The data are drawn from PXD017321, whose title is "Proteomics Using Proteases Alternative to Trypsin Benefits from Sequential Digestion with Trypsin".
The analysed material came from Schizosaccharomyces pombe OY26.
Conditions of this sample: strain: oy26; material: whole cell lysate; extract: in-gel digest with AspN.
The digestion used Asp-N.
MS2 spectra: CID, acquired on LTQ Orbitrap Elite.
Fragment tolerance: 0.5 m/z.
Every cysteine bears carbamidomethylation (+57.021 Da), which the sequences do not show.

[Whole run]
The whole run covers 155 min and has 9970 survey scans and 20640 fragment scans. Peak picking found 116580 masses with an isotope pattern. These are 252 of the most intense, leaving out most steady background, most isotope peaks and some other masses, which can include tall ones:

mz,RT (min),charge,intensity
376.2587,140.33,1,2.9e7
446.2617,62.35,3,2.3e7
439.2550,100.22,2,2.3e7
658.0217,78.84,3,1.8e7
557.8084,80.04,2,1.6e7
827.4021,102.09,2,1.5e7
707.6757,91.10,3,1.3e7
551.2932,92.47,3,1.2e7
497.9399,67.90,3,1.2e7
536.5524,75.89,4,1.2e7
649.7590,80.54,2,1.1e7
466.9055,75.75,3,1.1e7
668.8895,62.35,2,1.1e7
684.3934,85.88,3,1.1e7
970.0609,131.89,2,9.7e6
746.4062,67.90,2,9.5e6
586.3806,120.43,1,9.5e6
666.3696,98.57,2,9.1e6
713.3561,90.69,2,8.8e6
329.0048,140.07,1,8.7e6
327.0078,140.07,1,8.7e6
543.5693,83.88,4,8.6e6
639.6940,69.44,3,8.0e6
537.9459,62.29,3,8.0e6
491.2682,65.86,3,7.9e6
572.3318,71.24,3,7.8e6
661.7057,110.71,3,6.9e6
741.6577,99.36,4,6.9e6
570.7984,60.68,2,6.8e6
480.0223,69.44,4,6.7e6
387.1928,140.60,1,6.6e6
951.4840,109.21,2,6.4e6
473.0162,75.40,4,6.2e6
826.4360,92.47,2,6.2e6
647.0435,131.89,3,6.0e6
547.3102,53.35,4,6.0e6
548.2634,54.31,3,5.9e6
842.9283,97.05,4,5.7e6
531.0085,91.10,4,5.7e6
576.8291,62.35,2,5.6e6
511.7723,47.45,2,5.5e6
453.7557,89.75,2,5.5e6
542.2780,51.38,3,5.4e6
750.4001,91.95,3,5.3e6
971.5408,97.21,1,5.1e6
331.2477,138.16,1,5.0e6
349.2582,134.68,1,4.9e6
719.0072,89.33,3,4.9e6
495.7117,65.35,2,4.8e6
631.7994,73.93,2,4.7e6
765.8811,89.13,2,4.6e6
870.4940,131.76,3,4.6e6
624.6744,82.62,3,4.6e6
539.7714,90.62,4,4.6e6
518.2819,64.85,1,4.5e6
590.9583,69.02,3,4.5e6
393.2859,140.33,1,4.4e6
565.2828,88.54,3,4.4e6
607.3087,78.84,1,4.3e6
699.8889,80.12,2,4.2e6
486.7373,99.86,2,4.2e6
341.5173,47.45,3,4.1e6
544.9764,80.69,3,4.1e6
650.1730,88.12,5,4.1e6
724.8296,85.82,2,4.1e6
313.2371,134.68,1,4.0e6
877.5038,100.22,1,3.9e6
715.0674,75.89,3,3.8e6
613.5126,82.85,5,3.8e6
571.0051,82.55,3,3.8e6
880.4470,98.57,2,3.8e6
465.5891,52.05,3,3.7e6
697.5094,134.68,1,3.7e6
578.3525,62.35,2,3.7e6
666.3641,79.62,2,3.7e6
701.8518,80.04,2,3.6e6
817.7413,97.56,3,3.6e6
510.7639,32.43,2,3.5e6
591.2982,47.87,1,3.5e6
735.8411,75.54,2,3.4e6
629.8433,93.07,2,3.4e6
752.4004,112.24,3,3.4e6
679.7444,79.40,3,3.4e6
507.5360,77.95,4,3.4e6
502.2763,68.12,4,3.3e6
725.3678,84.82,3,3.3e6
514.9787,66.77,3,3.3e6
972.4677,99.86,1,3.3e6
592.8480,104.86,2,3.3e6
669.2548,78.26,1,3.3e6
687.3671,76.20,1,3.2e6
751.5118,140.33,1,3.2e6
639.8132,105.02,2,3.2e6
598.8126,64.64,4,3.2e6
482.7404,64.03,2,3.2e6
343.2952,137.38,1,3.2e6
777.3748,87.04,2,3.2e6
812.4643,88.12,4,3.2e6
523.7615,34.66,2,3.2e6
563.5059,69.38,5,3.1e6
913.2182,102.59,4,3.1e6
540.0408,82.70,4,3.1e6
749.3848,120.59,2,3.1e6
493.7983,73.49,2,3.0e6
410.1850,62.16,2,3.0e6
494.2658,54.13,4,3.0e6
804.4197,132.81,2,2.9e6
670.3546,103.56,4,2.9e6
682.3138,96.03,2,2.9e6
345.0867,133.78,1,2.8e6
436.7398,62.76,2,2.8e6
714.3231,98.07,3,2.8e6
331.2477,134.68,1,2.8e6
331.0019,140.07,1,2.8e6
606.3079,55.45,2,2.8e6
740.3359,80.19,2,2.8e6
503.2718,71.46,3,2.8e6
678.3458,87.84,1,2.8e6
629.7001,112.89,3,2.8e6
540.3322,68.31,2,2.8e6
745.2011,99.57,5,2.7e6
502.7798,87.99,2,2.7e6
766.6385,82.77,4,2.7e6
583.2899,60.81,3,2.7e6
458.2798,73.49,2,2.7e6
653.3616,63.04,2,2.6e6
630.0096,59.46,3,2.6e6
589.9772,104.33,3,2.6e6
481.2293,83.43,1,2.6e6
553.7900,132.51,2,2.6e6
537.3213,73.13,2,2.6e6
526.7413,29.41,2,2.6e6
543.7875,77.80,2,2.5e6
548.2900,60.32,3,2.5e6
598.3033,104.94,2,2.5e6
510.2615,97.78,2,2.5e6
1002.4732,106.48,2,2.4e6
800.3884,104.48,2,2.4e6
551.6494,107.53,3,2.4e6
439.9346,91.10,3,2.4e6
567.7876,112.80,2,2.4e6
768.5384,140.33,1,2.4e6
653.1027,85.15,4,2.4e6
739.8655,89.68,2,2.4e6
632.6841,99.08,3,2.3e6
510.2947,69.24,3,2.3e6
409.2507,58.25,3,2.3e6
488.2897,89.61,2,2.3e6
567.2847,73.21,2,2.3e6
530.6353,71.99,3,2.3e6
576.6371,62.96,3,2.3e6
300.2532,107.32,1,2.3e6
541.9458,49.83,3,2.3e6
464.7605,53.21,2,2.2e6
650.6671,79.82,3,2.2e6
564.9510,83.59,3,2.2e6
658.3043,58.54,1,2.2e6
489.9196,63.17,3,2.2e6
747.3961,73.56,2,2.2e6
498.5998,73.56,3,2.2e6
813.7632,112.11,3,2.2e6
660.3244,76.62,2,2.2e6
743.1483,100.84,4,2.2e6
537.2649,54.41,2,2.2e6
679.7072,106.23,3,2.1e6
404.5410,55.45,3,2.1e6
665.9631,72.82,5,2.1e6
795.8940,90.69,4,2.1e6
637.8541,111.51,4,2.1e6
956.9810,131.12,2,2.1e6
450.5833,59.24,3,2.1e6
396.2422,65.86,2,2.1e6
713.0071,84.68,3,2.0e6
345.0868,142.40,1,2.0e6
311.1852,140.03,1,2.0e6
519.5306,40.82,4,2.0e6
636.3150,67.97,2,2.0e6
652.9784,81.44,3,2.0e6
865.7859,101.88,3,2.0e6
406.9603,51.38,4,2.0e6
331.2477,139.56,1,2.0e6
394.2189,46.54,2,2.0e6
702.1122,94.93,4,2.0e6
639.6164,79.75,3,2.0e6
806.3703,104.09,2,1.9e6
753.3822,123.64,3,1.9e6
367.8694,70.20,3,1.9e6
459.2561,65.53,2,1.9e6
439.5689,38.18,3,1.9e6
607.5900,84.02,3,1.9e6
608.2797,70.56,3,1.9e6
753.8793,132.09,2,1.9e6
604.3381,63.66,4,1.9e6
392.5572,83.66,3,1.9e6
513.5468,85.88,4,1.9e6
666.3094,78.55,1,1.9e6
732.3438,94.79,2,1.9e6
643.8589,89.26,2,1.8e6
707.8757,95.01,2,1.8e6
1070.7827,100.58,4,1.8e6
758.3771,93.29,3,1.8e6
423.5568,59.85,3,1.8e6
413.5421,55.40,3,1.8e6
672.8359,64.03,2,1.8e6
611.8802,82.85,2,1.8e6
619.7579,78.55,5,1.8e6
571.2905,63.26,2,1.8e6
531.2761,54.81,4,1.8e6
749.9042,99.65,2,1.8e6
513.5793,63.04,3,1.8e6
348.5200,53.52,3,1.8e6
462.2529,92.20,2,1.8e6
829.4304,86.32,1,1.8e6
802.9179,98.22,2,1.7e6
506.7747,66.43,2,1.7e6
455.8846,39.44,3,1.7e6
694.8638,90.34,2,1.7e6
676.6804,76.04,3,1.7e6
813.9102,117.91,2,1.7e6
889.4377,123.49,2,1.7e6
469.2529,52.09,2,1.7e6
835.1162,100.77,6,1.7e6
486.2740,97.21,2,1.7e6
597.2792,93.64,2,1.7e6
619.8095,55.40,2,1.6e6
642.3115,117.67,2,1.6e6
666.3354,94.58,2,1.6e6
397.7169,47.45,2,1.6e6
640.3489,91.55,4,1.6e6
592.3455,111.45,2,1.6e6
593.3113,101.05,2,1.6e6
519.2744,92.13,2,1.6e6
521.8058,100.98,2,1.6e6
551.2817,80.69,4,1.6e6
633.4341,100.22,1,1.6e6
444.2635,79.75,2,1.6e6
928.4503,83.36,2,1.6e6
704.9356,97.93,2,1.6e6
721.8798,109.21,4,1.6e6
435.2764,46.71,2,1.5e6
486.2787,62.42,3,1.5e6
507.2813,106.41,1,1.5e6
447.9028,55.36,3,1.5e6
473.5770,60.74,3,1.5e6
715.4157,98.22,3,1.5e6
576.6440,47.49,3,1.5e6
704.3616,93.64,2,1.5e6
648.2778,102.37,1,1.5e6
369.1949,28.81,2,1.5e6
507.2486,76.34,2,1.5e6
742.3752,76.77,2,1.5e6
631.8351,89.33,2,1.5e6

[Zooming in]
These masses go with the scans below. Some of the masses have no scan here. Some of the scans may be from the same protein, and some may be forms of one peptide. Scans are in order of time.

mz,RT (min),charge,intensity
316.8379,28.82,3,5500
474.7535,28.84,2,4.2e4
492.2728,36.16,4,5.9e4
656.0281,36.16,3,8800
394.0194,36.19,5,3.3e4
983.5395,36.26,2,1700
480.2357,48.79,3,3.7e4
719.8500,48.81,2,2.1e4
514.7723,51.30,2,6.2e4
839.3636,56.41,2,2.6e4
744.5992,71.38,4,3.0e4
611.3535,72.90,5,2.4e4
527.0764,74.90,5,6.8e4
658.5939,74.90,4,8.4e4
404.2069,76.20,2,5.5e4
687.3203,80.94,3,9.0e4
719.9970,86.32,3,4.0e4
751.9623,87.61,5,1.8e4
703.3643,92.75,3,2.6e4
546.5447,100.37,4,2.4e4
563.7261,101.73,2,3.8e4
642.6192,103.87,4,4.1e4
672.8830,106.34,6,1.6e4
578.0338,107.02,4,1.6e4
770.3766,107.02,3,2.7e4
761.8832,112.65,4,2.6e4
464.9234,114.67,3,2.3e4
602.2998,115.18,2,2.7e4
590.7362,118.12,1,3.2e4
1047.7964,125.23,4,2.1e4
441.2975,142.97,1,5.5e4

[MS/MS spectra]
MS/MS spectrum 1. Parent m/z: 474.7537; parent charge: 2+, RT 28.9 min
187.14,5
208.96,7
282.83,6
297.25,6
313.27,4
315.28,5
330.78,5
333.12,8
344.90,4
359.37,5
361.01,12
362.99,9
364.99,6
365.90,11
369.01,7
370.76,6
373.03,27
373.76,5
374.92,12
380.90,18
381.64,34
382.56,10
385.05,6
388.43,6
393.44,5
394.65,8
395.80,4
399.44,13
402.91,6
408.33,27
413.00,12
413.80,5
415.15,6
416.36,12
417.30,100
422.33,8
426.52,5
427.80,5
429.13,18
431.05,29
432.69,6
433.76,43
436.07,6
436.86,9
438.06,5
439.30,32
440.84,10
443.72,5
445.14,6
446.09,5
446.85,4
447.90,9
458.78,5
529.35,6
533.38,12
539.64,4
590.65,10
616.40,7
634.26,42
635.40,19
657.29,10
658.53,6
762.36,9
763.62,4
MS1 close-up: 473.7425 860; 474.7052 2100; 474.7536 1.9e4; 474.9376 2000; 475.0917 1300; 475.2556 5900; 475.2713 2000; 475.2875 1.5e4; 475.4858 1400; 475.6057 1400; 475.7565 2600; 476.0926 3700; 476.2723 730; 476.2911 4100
Marked peaks: {"y5": 533.38, "y6 +T": 634.26, "y7 +K": 762.36, "y7(2+)": 381.64, "y8(2+) +A": 417.30, "b2 +DA": 187.14, "b3 +K": 315.28, "b4 +T": 416.36, "b7(2+) +KEG": 365.90, "y6-18": 616.40, "b3-18": 297.25, "y6 13C": 635.40}
Possible sequences: {"DAKTKEGLS": 0.99}

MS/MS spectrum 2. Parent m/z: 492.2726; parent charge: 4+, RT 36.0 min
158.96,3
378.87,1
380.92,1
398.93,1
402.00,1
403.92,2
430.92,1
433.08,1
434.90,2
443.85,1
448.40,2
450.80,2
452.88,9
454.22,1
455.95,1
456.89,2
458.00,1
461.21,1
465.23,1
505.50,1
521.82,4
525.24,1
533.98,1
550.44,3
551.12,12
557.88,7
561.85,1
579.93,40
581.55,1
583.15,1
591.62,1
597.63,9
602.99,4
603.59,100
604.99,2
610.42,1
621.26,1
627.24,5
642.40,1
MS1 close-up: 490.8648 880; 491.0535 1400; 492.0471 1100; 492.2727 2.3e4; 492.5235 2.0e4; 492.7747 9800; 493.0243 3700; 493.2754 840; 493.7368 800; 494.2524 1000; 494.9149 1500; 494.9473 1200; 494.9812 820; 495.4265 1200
Marked peaks: {"y15(3+)": 521.82, "y16(3+) +S": 551.12, "y17(3+) +S": 579.93, "y18(3+) +A": 603.59, "y19(3+) +A": 627.24, "b2 +SA": 158.96, "y18-18(3+) or y18-17(3+)": 597.63}
Possible sequences: {"SAASSARGQAIKNAKAAARH": 0.90}

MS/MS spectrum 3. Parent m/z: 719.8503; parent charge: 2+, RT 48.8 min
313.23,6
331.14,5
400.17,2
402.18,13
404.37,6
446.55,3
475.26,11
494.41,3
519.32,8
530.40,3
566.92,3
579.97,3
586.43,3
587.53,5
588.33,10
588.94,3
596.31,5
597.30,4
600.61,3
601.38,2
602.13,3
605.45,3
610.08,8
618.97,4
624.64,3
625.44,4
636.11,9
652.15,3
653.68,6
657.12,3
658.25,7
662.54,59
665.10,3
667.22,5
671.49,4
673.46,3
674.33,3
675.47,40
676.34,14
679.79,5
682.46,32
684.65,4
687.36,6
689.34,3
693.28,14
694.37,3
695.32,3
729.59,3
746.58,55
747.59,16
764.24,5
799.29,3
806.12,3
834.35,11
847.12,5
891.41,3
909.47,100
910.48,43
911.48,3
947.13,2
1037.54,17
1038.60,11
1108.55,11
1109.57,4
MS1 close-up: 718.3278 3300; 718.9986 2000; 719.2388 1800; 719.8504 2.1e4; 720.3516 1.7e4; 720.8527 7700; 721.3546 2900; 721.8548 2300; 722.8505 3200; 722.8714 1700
Marked peaks: {"y5": 475.26, "y6 +L": 588.33, "y7 +S": 675.47, "y8 +A": 746.58, "y9 +Y": 909.47, "y10 +K": 1037.54, "y10(2+)": 519.32, "y11 +A": 1108.55, "y13(2+) +SQ": 662.54, "b3 +DSQ": 331.14, "b4 +A": 402.18, "b5 +K": 530.40, "b6 +Y": 693.28, "b13(2+)": 682.46, "y9-18": 891.41, "y12-18(2+)": 610.08, "b3-18": 313.23, "b8-17": 834.35, "b6 13C": 694.37, "y8 13C": 747.59, "y9 13C": 910.48, "y10 13C": 1038.60, "y11 13C": 1109.57}
Possible sequences: {"DSQAKYASLARGDG": 0.99}

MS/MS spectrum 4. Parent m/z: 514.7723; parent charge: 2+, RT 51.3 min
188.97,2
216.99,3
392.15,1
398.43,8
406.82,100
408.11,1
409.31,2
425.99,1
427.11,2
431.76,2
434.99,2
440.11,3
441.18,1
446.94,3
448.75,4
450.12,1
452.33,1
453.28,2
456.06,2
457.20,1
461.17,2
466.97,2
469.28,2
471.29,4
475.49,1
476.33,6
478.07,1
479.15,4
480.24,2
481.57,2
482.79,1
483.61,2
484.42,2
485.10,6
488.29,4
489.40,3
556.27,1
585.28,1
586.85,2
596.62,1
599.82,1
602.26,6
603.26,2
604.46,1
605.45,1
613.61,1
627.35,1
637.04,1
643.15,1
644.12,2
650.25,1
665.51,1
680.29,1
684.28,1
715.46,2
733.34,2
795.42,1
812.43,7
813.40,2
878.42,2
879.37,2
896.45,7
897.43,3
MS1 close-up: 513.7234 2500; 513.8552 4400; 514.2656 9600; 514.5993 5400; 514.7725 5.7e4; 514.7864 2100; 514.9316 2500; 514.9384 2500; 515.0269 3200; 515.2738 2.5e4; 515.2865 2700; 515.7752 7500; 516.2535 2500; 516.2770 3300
Marked peaks: {"y4": 488.29, "y5 +N": 602.26, "y6 +L": 715.46, "y7 +P": 812.43, "y7(2+)": 406.82, "b2 +DT": 216.99, "y4-17": 471.29, "y7-17(2+)": 398.43, "y5 13C": 603.26, "y7 13C": 813.40}
Possible sequences: {"DTPLNKNLN": 0.99}

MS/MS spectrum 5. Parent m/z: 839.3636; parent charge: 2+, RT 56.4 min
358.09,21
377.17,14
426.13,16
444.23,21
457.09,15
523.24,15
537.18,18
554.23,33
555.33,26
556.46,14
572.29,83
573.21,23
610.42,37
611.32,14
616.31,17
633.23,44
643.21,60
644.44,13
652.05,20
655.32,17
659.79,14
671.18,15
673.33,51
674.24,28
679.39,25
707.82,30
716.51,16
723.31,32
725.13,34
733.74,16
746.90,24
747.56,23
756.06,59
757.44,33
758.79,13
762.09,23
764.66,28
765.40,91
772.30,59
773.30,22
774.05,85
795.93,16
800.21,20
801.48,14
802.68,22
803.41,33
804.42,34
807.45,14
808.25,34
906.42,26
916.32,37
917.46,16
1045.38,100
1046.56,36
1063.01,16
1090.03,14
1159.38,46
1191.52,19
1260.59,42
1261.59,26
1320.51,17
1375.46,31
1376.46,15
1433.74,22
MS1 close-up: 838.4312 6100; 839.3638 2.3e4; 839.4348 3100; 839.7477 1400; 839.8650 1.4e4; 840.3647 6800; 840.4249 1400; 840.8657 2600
Marked peaks: {"y6": 633.23, "y9 +GSE": 906.42, "y11 +RE": 1191.52, "y12 +E": 1320.51, "y13(2+) +E": 725.13, "b3 +DIE": 358.09, "b5 +ER": 643.21, "b6 +E": 772.30, "b8 +GS": 916.32, "b9 +E": 1045.38, "b9(2+)": 523.24, "b10 +N": 1159.38, "b11 +T": 1260.59, "b12 +D": 1375.46, "b6 13C": 773.30, "b8 13C": 917.46, "b9 13C": 1046.56, "b11 13C": 1261.59, "b12 13C": 1376.46}
Possible sequences: {"DIEEREGSENTDGNL": 0.99}

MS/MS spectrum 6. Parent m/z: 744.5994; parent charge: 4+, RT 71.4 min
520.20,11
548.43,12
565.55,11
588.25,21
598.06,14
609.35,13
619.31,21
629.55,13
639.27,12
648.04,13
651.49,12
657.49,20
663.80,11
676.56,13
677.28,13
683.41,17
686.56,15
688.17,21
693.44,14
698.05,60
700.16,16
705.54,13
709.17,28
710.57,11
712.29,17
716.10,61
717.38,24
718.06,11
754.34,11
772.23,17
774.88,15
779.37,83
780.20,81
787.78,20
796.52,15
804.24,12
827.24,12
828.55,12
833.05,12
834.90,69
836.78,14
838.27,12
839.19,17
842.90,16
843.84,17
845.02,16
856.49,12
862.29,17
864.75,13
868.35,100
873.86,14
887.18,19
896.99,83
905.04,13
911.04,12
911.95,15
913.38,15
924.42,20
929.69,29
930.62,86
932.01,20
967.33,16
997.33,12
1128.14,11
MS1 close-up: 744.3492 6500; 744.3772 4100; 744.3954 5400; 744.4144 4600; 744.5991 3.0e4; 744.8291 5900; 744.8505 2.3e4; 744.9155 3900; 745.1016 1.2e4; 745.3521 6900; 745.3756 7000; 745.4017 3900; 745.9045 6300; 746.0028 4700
Marked peaks: {"y5": 548.43, "y6 +A": 619.31, "y14(2+)": 779.37, "y17(2+) +APH": 932.01, "y22(3+)": 834.90, "y23(3+) +T": 868.35, "b8": 913.38, "b20(2+)": 1128.14}
Possible sequences: {"DAGETYFEKAAPHPFVYSEDTAKKSEG picked at isotope +1": 0.99}

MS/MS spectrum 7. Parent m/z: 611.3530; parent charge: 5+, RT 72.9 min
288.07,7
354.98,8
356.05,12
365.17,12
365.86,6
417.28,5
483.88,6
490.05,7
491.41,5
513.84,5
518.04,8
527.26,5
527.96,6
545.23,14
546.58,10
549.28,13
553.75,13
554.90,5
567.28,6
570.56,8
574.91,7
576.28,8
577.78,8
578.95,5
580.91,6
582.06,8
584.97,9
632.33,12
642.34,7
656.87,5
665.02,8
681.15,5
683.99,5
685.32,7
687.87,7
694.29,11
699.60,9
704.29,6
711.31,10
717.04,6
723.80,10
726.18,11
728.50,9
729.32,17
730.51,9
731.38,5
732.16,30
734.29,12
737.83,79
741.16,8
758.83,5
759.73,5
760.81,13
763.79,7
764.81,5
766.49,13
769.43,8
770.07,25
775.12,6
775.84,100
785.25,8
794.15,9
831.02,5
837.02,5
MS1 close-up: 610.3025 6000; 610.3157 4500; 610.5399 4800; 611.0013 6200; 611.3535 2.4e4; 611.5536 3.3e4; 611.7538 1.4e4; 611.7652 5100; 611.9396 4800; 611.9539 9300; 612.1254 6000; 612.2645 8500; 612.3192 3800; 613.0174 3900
Marked peaks: {"y2 +LR": 288.07, "y3 +E": 417.28, "y4 +Q": 545.23, "y5 +S": 632.33, "y6 +P": 729.32, "y6(2+)": 365.17, "y13(2+)": 794.15, "b12(2+)": 734.29, "b19(3+)": 775.84, "y6-18": 711.31, "y12(2+) or b18(3+)": 737.83, "y6 13C": 730.51}
Possible sequences: {"DKRIVKQLKNNELFNRLTLPSQELR": 0.90}

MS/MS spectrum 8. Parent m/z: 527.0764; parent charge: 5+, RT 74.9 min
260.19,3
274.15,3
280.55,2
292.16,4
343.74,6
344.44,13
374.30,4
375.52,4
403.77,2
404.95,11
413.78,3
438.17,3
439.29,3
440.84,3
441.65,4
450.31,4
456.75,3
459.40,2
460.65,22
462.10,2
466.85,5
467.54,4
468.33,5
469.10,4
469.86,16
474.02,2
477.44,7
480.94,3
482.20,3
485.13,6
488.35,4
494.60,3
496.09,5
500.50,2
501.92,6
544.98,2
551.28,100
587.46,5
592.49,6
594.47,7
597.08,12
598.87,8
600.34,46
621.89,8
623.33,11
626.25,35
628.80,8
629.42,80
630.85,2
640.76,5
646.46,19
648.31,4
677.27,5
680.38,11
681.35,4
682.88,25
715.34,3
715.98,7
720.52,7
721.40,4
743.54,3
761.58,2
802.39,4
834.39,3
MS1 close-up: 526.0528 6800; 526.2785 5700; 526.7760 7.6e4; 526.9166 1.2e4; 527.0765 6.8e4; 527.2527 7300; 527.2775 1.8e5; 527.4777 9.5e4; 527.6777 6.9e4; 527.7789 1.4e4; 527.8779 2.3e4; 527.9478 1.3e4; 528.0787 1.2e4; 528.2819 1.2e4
Marked peaks: {"y11(2+)": 597.08, "y12(2+) +V": 646.46, "y16(3+)": 551.28, "y17(3+) +F": 600.34, "b2 +MK": 260.19, "b4 +VE": 488.35, "b5 +V": 587.46, "b7 +CS": 834.39, "y18(3+) or b18(3+)": 629.42}
Possible sequences: {"MKVEVCSFSGSKVYPGAGRLFVRG": 0.99}

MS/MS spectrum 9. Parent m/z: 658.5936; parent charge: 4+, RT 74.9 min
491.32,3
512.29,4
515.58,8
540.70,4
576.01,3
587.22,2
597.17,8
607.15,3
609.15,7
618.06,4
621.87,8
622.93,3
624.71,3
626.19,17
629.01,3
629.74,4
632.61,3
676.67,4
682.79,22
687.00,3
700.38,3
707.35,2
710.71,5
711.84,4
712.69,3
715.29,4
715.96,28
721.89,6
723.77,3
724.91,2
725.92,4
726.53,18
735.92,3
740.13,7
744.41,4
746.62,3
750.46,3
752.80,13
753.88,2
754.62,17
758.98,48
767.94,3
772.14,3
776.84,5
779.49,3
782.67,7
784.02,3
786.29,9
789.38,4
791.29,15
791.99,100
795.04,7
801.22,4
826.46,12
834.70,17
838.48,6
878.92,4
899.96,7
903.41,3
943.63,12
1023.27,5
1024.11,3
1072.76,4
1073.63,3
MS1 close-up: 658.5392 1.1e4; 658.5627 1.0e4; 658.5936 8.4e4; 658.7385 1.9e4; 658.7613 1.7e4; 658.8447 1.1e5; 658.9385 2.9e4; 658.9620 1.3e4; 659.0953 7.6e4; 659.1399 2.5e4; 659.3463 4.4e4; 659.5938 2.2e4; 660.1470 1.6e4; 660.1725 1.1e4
Marked peaks: {"y10(2+)": 515.58, "y19(3+)": 682.79}
Possible sequences: {"MKVEVCSFSGSKVYPGAGRLFVRG": 0.99}

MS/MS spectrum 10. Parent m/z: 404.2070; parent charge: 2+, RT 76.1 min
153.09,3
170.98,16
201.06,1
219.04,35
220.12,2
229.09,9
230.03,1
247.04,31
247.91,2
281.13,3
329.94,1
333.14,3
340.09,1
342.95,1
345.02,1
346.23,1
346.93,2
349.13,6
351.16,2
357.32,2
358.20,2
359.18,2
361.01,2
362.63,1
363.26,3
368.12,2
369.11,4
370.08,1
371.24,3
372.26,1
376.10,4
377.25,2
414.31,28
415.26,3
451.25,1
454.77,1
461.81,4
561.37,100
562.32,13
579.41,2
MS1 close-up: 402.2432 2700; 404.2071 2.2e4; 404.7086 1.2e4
Marked peaks: {"y4": 414.31, "y5 +F": 561.37, "b2 +DM": 247.04, "b3-18": 376.10, "a2": 219.04, "y2 or b2-18": 229.09, "y4 13C": 415.26}
Possible sequences: {"DMFGKPL": 0.99}

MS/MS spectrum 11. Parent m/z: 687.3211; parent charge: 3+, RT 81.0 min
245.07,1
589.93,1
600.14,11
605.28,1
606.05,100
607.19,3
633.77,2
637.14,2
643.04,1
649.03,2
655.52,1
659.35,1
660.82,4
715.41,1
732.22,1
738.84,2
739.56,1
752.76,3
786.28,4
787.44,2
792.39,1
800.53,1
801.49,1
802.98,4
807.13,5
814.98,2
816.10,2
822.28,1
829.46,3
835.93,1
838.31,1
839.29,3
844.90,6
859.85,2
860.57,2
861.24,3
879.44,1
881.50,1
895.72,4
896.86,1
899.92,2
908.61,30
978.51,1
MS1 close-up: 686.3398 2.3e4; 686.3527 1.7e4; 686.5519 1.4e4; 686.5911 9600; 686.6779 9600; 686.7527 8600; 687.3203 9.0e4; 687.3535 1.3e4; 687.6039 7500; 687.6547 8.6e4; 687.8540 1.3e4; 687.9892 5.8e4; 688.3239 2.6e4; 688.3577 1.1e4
Marked peaks: {"y12(2+)": 738.84, "y13(2+) +Q": 802.98, "y14(2+) +N": 859.85, "y15(2+) +P": 908.61, "y15(3+)": 606.05, "y7-18": 861.24, "y15-18(3+)": 600.14}
Possible sequences: {"DEPNQNALWIIEHEHSQ": 0.99}

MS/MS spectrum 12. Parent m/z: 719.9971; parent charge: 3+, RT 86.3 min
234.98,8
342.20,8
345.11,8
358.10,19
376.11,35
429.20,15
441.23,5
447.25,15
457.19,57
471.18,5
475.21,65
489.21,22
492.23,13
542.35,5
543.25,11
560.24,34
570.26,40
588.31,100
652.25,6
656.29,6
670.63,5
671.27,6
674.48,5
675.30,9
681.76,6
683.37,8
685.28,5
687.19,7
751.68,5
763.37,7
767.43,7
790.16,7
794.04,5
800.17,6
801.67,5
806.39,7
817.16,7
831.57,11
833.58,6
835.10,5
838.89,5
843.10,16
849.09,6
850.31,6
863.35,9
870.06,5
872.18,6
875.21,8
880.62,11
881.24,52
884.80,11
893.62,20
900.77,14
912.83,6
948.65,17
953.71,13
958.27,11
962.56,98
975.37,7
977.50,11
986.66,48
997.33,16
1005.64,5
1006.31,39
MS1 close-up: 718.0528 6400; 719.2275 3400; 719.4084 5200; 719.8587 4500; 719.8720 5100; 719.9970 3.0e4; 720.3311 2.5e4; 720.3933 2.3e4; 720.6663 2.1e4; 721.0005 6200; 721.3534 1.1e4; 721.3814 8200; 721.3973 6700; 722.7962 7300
Marked peaks: {"y2 +SE": 234.98, "y8": 975.37, "y14(2+)": 843.10, "y15(2+) +T": 893.62, "y16(2+) +E": 958.27, "y17(2+) +G": 986.66, "b15(2+)": 831.57, "b16(2+) +V": 881.24, "b17(2+) +Y": 962.56, "b18(2+) +S": 1006.31, "y17-18(2+)": 977.50, "b17-18(2+)": 953.71}
Possible sequences: {"DAGETYFEKAAPHPFVYSE": 0.99}

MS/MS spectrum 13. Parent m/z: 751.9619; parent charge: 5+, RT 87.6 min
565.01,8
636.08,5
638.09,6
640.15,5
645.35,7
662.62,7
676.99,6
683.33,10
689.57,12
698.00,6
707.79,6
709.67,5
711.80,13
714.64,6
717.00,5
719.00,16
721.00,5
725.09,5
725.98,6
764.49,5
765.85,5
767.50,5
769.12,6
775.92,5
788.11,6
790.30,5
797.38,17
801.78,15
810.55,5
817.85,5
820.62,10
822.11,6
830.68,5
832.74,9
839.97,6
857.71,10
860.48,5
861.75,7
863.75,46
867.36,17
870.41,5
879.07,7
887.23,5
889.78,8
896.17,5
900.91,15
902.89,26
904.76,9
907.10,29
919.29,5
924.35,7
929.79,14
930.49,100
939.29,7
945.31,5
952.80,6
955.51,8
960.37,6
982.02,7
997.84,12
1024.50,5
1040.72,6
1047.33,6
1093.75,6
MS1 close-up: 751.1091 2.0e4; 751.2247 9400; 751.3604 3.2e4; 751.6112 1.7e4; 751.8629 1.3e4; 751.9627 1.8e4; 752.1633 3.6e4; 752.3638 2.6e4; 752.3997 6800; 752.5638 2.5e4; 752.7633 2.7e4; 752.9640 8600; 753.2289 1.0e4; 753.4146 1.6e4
Marked peaks: {"y6": 689.57, "b15(2+)": 832.74}
Possible sequences: {"DSKFCEGVEAGHSMQGTQEEIAKYLGITRGPTKM": 0.80, "none of these": 0.20}

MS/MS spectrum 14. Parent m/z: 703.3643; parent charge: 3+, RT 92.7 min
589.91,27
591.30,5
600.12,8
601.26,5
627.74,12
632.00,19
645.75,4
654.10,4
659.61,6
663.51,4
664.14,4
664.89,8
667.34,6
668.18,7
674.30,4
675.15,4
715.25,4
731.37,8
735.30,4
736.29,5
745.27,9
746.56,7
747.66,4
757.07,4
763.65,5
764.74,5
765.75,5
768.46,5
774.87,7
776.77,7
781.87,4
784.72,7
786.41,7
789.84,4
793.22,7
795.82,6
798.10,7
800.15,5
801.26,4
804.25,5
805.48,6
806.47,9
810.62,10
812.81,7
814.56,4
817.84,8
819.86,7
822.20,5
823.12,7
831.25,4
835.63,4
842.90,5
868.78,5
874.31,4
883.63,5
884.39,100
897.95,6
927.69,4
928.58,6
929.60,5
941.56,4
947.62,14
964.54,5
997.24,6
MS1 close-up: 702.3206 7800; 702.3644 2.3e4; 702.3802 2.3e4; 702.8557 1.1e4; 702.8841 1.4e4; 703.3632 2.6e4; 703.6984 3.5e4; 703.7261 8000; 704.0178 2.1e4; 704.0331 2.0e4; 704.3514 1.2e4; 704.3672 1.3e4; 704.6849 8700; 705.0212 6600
Marked peaks: no assignments
Possible sequences: no reliable match

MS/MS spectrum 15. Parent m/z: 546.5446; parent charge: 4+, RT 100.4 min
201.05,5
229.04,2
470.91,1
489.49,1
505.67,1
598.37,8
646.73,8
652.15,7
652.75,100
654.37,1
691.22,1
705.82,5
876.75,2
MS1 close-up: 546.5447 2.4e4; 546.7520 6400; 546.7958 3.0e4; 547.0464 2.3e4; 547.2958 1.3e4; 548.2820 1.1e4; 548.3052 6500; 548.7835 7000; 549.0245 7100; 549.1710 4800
Marked peaks: {"y11(2+)": 705.82, "y15(3+)": 652.75, "b2 +DI": 229.04, "a2": 201.05}
Possible sequences: {"DIYLRLPTKMTFEEKIW": 0.55, "none of these": 0.45}

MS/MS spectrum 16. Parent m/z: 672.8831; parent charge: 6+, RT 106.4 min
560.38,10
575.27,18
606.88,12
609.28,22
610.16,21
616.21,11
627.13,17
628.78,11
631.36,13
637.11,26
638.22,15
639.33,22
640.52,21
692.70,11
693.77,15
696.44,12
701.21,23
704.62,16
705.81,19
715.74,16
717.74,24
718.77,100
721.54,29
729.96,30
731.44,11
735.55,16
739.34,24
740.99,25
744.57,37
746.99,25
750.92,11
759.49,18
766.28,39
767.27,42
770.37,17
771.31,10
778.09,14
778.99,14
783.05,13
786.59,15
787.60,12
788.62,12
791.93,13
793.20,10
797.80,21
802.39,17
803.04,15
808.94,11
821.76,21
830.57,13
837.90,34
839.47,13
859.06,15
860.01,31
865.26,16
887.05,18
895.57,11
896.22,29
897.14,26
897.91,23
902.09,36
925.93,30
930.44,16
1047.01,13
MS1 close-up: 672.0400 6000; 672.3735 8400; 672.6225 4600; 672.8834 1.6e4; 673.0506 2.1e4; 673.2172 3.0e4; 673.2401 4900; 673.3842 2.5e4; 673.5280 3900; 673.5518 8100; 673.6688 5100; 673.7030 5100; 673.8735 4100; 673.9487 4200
Marked peaks: {"y6": 560.38, "y7 +A": 631.36, "y16(2+)": 860.01, "b24(3+)": 902.09}
Possible sequences: {"DAEKQLAIAAVRRASYLTEKVFNQLIKEKSAAGALTK": 0.90}

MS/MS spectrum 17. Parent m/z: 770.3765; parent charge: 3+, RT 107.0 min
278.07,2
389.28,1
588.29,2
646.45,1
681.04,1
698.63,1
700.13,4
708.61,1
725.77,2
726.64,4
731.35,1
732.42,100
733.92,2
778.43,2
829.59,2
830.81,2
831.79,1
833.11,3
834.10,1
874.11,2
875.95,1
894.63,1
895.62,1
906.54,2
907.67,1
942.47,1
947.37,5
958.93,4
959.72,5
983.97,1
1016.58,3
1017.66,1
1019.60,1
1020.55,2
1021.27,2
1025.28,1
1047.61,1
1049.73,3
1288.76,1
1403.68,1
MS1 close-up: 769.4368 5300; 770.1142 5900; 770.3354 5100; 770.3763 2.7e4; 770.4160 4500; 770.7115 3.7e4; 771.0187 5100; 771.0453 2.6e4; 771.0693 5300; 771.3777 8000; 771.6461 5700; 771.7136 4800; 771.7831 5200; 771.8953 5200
Marked peaks: {"y2 +MK": 278.07, "y7": 906.54, "y13(2+)": 833.11, "y15(2+) +ID": 947.37, "y16(2+) +F": 1020.55, "y18(3+) +PG": 732.42, "b12": 1403.68, "b14(2+) +KE": 830.81, "y7 13C": 907.67}
Possible sequences: {"DPGFIDRTMEQLKEIEEMK": 0.90}

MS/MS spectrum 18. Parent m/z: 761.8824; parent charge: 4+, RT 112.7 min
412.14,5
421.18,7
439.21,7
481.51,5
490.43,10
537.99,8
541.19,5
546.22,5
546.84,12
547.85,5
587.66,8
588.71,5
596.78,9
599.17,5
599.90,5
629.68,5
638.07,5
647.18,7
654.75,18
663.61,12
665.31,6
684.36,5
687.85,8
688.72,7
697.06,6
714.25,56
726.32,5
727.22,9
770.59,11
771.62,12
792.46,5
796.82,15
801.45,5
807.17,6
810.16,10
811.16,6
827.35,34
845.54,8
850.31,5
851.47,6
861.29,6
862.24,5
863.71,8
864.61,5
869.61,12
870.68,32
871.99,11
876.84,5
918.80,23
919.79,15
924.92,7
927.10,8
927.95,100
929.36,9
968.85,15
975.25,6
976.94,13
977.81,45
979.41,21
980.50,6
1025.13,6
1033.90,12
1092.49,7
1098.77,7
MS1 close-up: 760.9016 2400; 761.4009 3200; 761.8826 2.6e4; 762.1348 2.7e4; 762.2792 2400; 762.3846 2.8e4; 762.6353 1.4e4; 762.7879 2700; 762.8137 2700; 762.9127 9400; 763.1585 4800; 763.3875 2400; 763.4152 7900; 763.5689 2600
Marked peaks: {"y4": 546.22, "y10(2+)": 663.61, "y11(2+) +T": 714.25, "y12(2+) +L": 770.59, "y13(2+) +L": 827.35, "y14(2+) +S": 870.68, "y15(2+) +N": 927.95, "y16(2+) +V": 976.94, "y17(2+) +L": 1033.90, "y22(3+)": 869.61, "b4": 439.21, "b6 +PE": 665.31, "b8 +GQ": 850.31, "b9 +E": 979.41, "b9(2+)": 490.43, "b10 +L": 1092.49, "b10(2+)": 546.84, "b13(2+) +VNS": 697.06, "b15(2+) +LL": 810.16, "b4-18": 421.18, "b13-18(2+)": 687.85, "b9 13C": 980.50}
Possible sequences: {"DHSVPEGQELVNSLLTQCHQLIEELR": 0.99}

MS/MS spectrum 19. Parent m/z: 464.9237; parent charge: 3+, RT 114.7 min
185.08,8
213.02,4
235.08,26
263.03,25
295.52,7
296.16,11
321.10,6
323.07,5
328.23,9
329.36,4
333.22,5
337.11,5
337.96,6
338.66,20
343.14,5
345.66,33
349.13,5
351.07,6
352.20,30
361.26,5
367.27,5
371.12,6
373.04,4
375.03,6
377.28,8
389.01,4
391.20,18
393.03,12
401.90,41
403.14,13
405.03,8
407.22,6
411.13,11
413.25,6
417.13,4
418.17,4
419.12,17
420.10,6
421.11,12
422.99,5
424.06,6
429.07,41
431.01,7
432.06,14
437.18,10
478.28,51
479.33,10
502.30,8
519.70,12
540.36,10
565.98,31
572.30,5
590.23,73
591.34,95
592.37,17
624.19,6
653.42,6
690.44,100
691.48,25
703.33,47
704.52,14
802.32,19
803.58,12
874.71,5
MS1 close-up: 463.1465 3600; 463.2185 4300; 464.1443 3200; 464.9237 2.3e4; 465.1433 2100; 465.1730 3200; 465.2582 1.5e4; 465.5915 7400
Marked peaks: {"y4": 478.28, "y5 +I": 591.34, "y6 +V": 690.44, "y6(2+)": 345.66, "y7 +I": 803.58, "y11(2+)": 565.98, "b2 +DF": 263.03, "b6": 590.23, "b7 +I": 703.33, "b7(2+)": 352.20, "b8 +V": 802.32, "b8(2+)": 401.90, "b7-18(2+)": 343.14, "a2": 235.08, "y3 or b4": 391.20, "y4 13C": 479.33, "y5 13C": 592.37, "y6 13C": 691.48, "b7 13C": 704.52}
Possible sequences: {"DFGAQAIVISMLK": 0.99}

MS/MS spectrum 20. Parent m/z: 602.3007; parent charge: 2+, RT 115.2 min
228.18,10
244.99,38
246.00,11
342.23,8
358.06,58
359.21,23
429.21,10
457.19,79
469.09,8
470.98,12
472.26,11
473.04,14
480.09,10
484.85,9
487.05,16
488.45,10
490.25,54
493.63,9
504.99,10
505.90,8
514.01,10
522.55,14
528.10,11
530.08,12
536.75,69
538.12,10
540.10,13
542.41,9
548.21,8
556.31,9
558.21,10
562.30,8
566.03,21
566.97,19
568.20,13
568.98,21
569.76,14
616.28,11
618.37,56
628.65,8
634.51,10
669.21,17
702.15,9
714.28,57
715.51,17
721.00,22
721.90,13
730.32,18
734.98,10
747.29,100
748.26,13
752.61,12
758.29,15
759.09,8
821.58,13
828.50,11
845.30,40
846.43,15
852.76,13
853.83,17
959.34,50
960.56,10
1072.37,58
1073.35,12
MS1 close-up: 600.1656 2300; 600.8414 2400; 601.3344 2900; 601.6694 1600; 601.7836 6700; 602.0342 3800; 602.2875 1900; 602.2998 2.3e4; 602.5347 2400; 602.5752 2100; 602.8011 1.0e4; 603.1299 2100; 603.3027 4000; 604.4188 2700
Marked peaks: {"y4": 490.25, "y5 +Q": 618.37, "y6 +E": 747.29, "b2 +DE": 244.99, "b3 +L": 358.06, "b4 +V": 457.19, "b6 +EQ": 714.28, "b7 +M": 845.30, "b9 +NL": 1072.37, "y4-18": 472.26, "y6-17": 730.32, "a4": 429.21, "a5": 558.21, "b8 or y8": 959.34, "y6 13C": 748.26, "b9 13C": 1073.35}
Possible sequences: {"DELVEQMNLL": 0.99}

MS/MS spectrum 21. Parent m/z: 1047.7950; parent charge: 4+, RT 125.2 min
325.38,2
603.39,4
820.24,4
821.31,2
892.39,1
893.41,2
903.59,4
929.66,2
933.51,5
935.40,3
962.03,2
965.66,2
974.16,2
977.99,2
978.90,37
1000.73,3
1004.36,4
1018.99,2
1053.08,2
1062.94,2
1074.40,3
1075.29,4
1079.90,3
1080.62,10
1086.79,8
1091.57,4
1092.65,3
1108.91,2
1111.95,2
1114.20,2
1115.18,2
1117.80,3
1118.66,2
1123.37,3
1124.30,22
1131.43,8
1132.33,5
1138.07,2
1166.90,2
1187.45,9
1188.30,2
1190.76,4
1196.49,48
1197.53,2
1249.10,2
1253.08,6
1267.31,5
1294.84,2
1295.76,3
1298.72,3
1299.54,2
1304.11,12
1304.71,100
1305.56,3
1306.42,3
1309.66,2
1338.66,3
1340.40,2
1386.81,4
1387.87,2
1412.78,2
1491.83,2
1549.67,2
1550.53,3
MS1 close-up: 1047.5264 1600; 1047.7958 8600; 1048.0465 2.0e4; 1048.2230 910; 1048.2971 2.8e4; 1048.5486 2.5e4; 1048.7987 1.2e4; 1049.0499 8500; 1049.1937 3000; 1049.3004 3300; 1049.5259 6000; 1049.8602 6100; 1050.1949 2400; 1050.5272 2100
Marked peaks: {"y5": 603.39, "y8 +IGC": 933.51, "y10 +SA": 1091.57, "y11 +V": 1190.76, "y13 +PV": 1386.81, "y30(3+)": 1086.79, "b21(2+)": 1131.43, "b22(2+) +I": 1187.45, "b37(3+)": 1304.11, "y10 13C": 1092.65, "y13 13C": 1387.87}
Possible sequences: {"DPIDGTKGFLRGAQYAICLALIENGKPVVSAIGCPNLPY": 0.90}

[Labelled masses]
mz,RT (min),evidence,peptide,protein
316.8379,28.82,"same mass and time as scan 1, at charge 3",DAKTKEGLS,SPAC30C2.08
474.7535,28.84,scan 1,DAKTKEGLS,SPAC30C2.08
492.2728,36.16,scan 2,SAASSARGQAIKNAKAAARH,rpl2401
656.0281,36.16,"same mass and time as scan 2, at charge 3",SAASSARGQAIKNAKAAARH,rpl2401
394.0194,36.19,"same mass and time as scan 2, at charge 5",SAASSARGQAIKNAKAAARH,rpl2401
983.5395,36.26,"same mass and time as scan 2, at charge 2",SAASSARGQAIKNAKAAARH,rpl2401
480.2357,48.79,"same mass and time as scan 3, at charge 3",DSQAKYASLARGDG,tol1
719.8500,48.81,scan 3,DSQAKYASLARGDG,tol1
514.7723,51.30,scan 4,DTPLNKNLN,ogm1
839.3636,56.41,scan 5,DIEEREGSENTDGNL,SPAC30C2.08
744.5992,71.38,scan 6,DAGETYFEKAAPHPFVYSEDTAKKSEG picked at isotope +1,ogm1
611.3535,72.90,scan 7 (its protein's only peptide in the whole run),DKRIVKQLKNNELFNRLTLPSQELR,SPCC126.11c (rests on one peptide)
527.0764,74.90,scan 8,MKVEVCSFSGSKVYPGAGRLFVRG,rpl2401 (or a close relative)
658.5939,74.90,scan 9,MKVEVCSFSGSKVYPGAGRLFVRG,rpl2401 (or a close relative)
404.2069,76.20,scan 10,DMFGKPL,tol1
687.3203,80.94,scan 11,DEPNQNALWIIEHEHSQ,ogm1
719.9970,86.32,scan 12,DAGETYFEKAAPHPFVYSE,ogm1
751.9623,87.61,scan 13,DSKFCEGVEAGHSMQGTQEEIAKYLGITRGPTKM (uncertain),"tol1, if the peptide is right"
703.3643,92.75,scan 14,unassigned,-
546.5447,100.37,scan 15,DIYLRLPTKMTFEEKIW (uncertain),"tol1, if the peptide is right"
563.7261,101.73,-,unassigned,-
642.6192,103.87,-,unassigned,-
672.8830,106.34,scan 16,DAEKQLAIAAVRRASYLTEKVFNQLIKEKSAAGALTK,tol1
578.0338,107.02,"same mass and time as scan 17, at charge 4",DPGFIDRTMEQLKEIEEMK,SPAC30C2.08
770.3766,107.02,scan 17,DPGFIDRTMEQLKEIEEMK,SPAC30C2.08
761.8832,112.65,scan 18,DHSVPEGQELVNSLLTQCHQLIEELR,SPAC30C2.08
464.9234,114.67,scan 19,DFGAQAIVISMLK,tol1
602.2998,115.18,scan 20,DELVEQMNLL,SPAC30C2.08
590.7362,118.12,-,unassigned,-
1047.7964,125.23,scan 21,DPIDGTKGFLRGAQYAICLALIENGKPVVSAIGCPNLPY,tol1
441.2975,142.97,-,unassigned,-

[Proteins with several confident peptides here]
- Scans 1, 5, 17, 18 and 20: 5 peptides of CUB1 family protein C30C2.08 (SPAC30C2.08, Q9P6K3). These scans cover residues 49-58, 203-221, 254-262, 411-436 and 443-457 of its 457 residues.
- Scans 2, 8 and 9: 2 peptides of Large ribosomal subunit protein eL24A (rpl2401, Q92354). These scans cover residues 1-24 and 130-149 of its 149 residues. 1 of the peptides could also come from a close relative.
- Scans 3, 10, 16, 19 and 21: 5 peptides of 3'(2'),5'-bisphosphate nucleotidase (tol1, O94505). These scans cover residues 4-40, 50-62, 136-174, 255-268 and 303-309 of its 353 residues. Scans 13 and 15 may belong here too.
- Scans 4, 6, 11 and 12: 4 peptides of Dolichyl-phosphate-mannose--protein mannosyltransferase 1 (ogm1, O13898). These scans cover residues 351-367 and 729-764 of its 893 residues.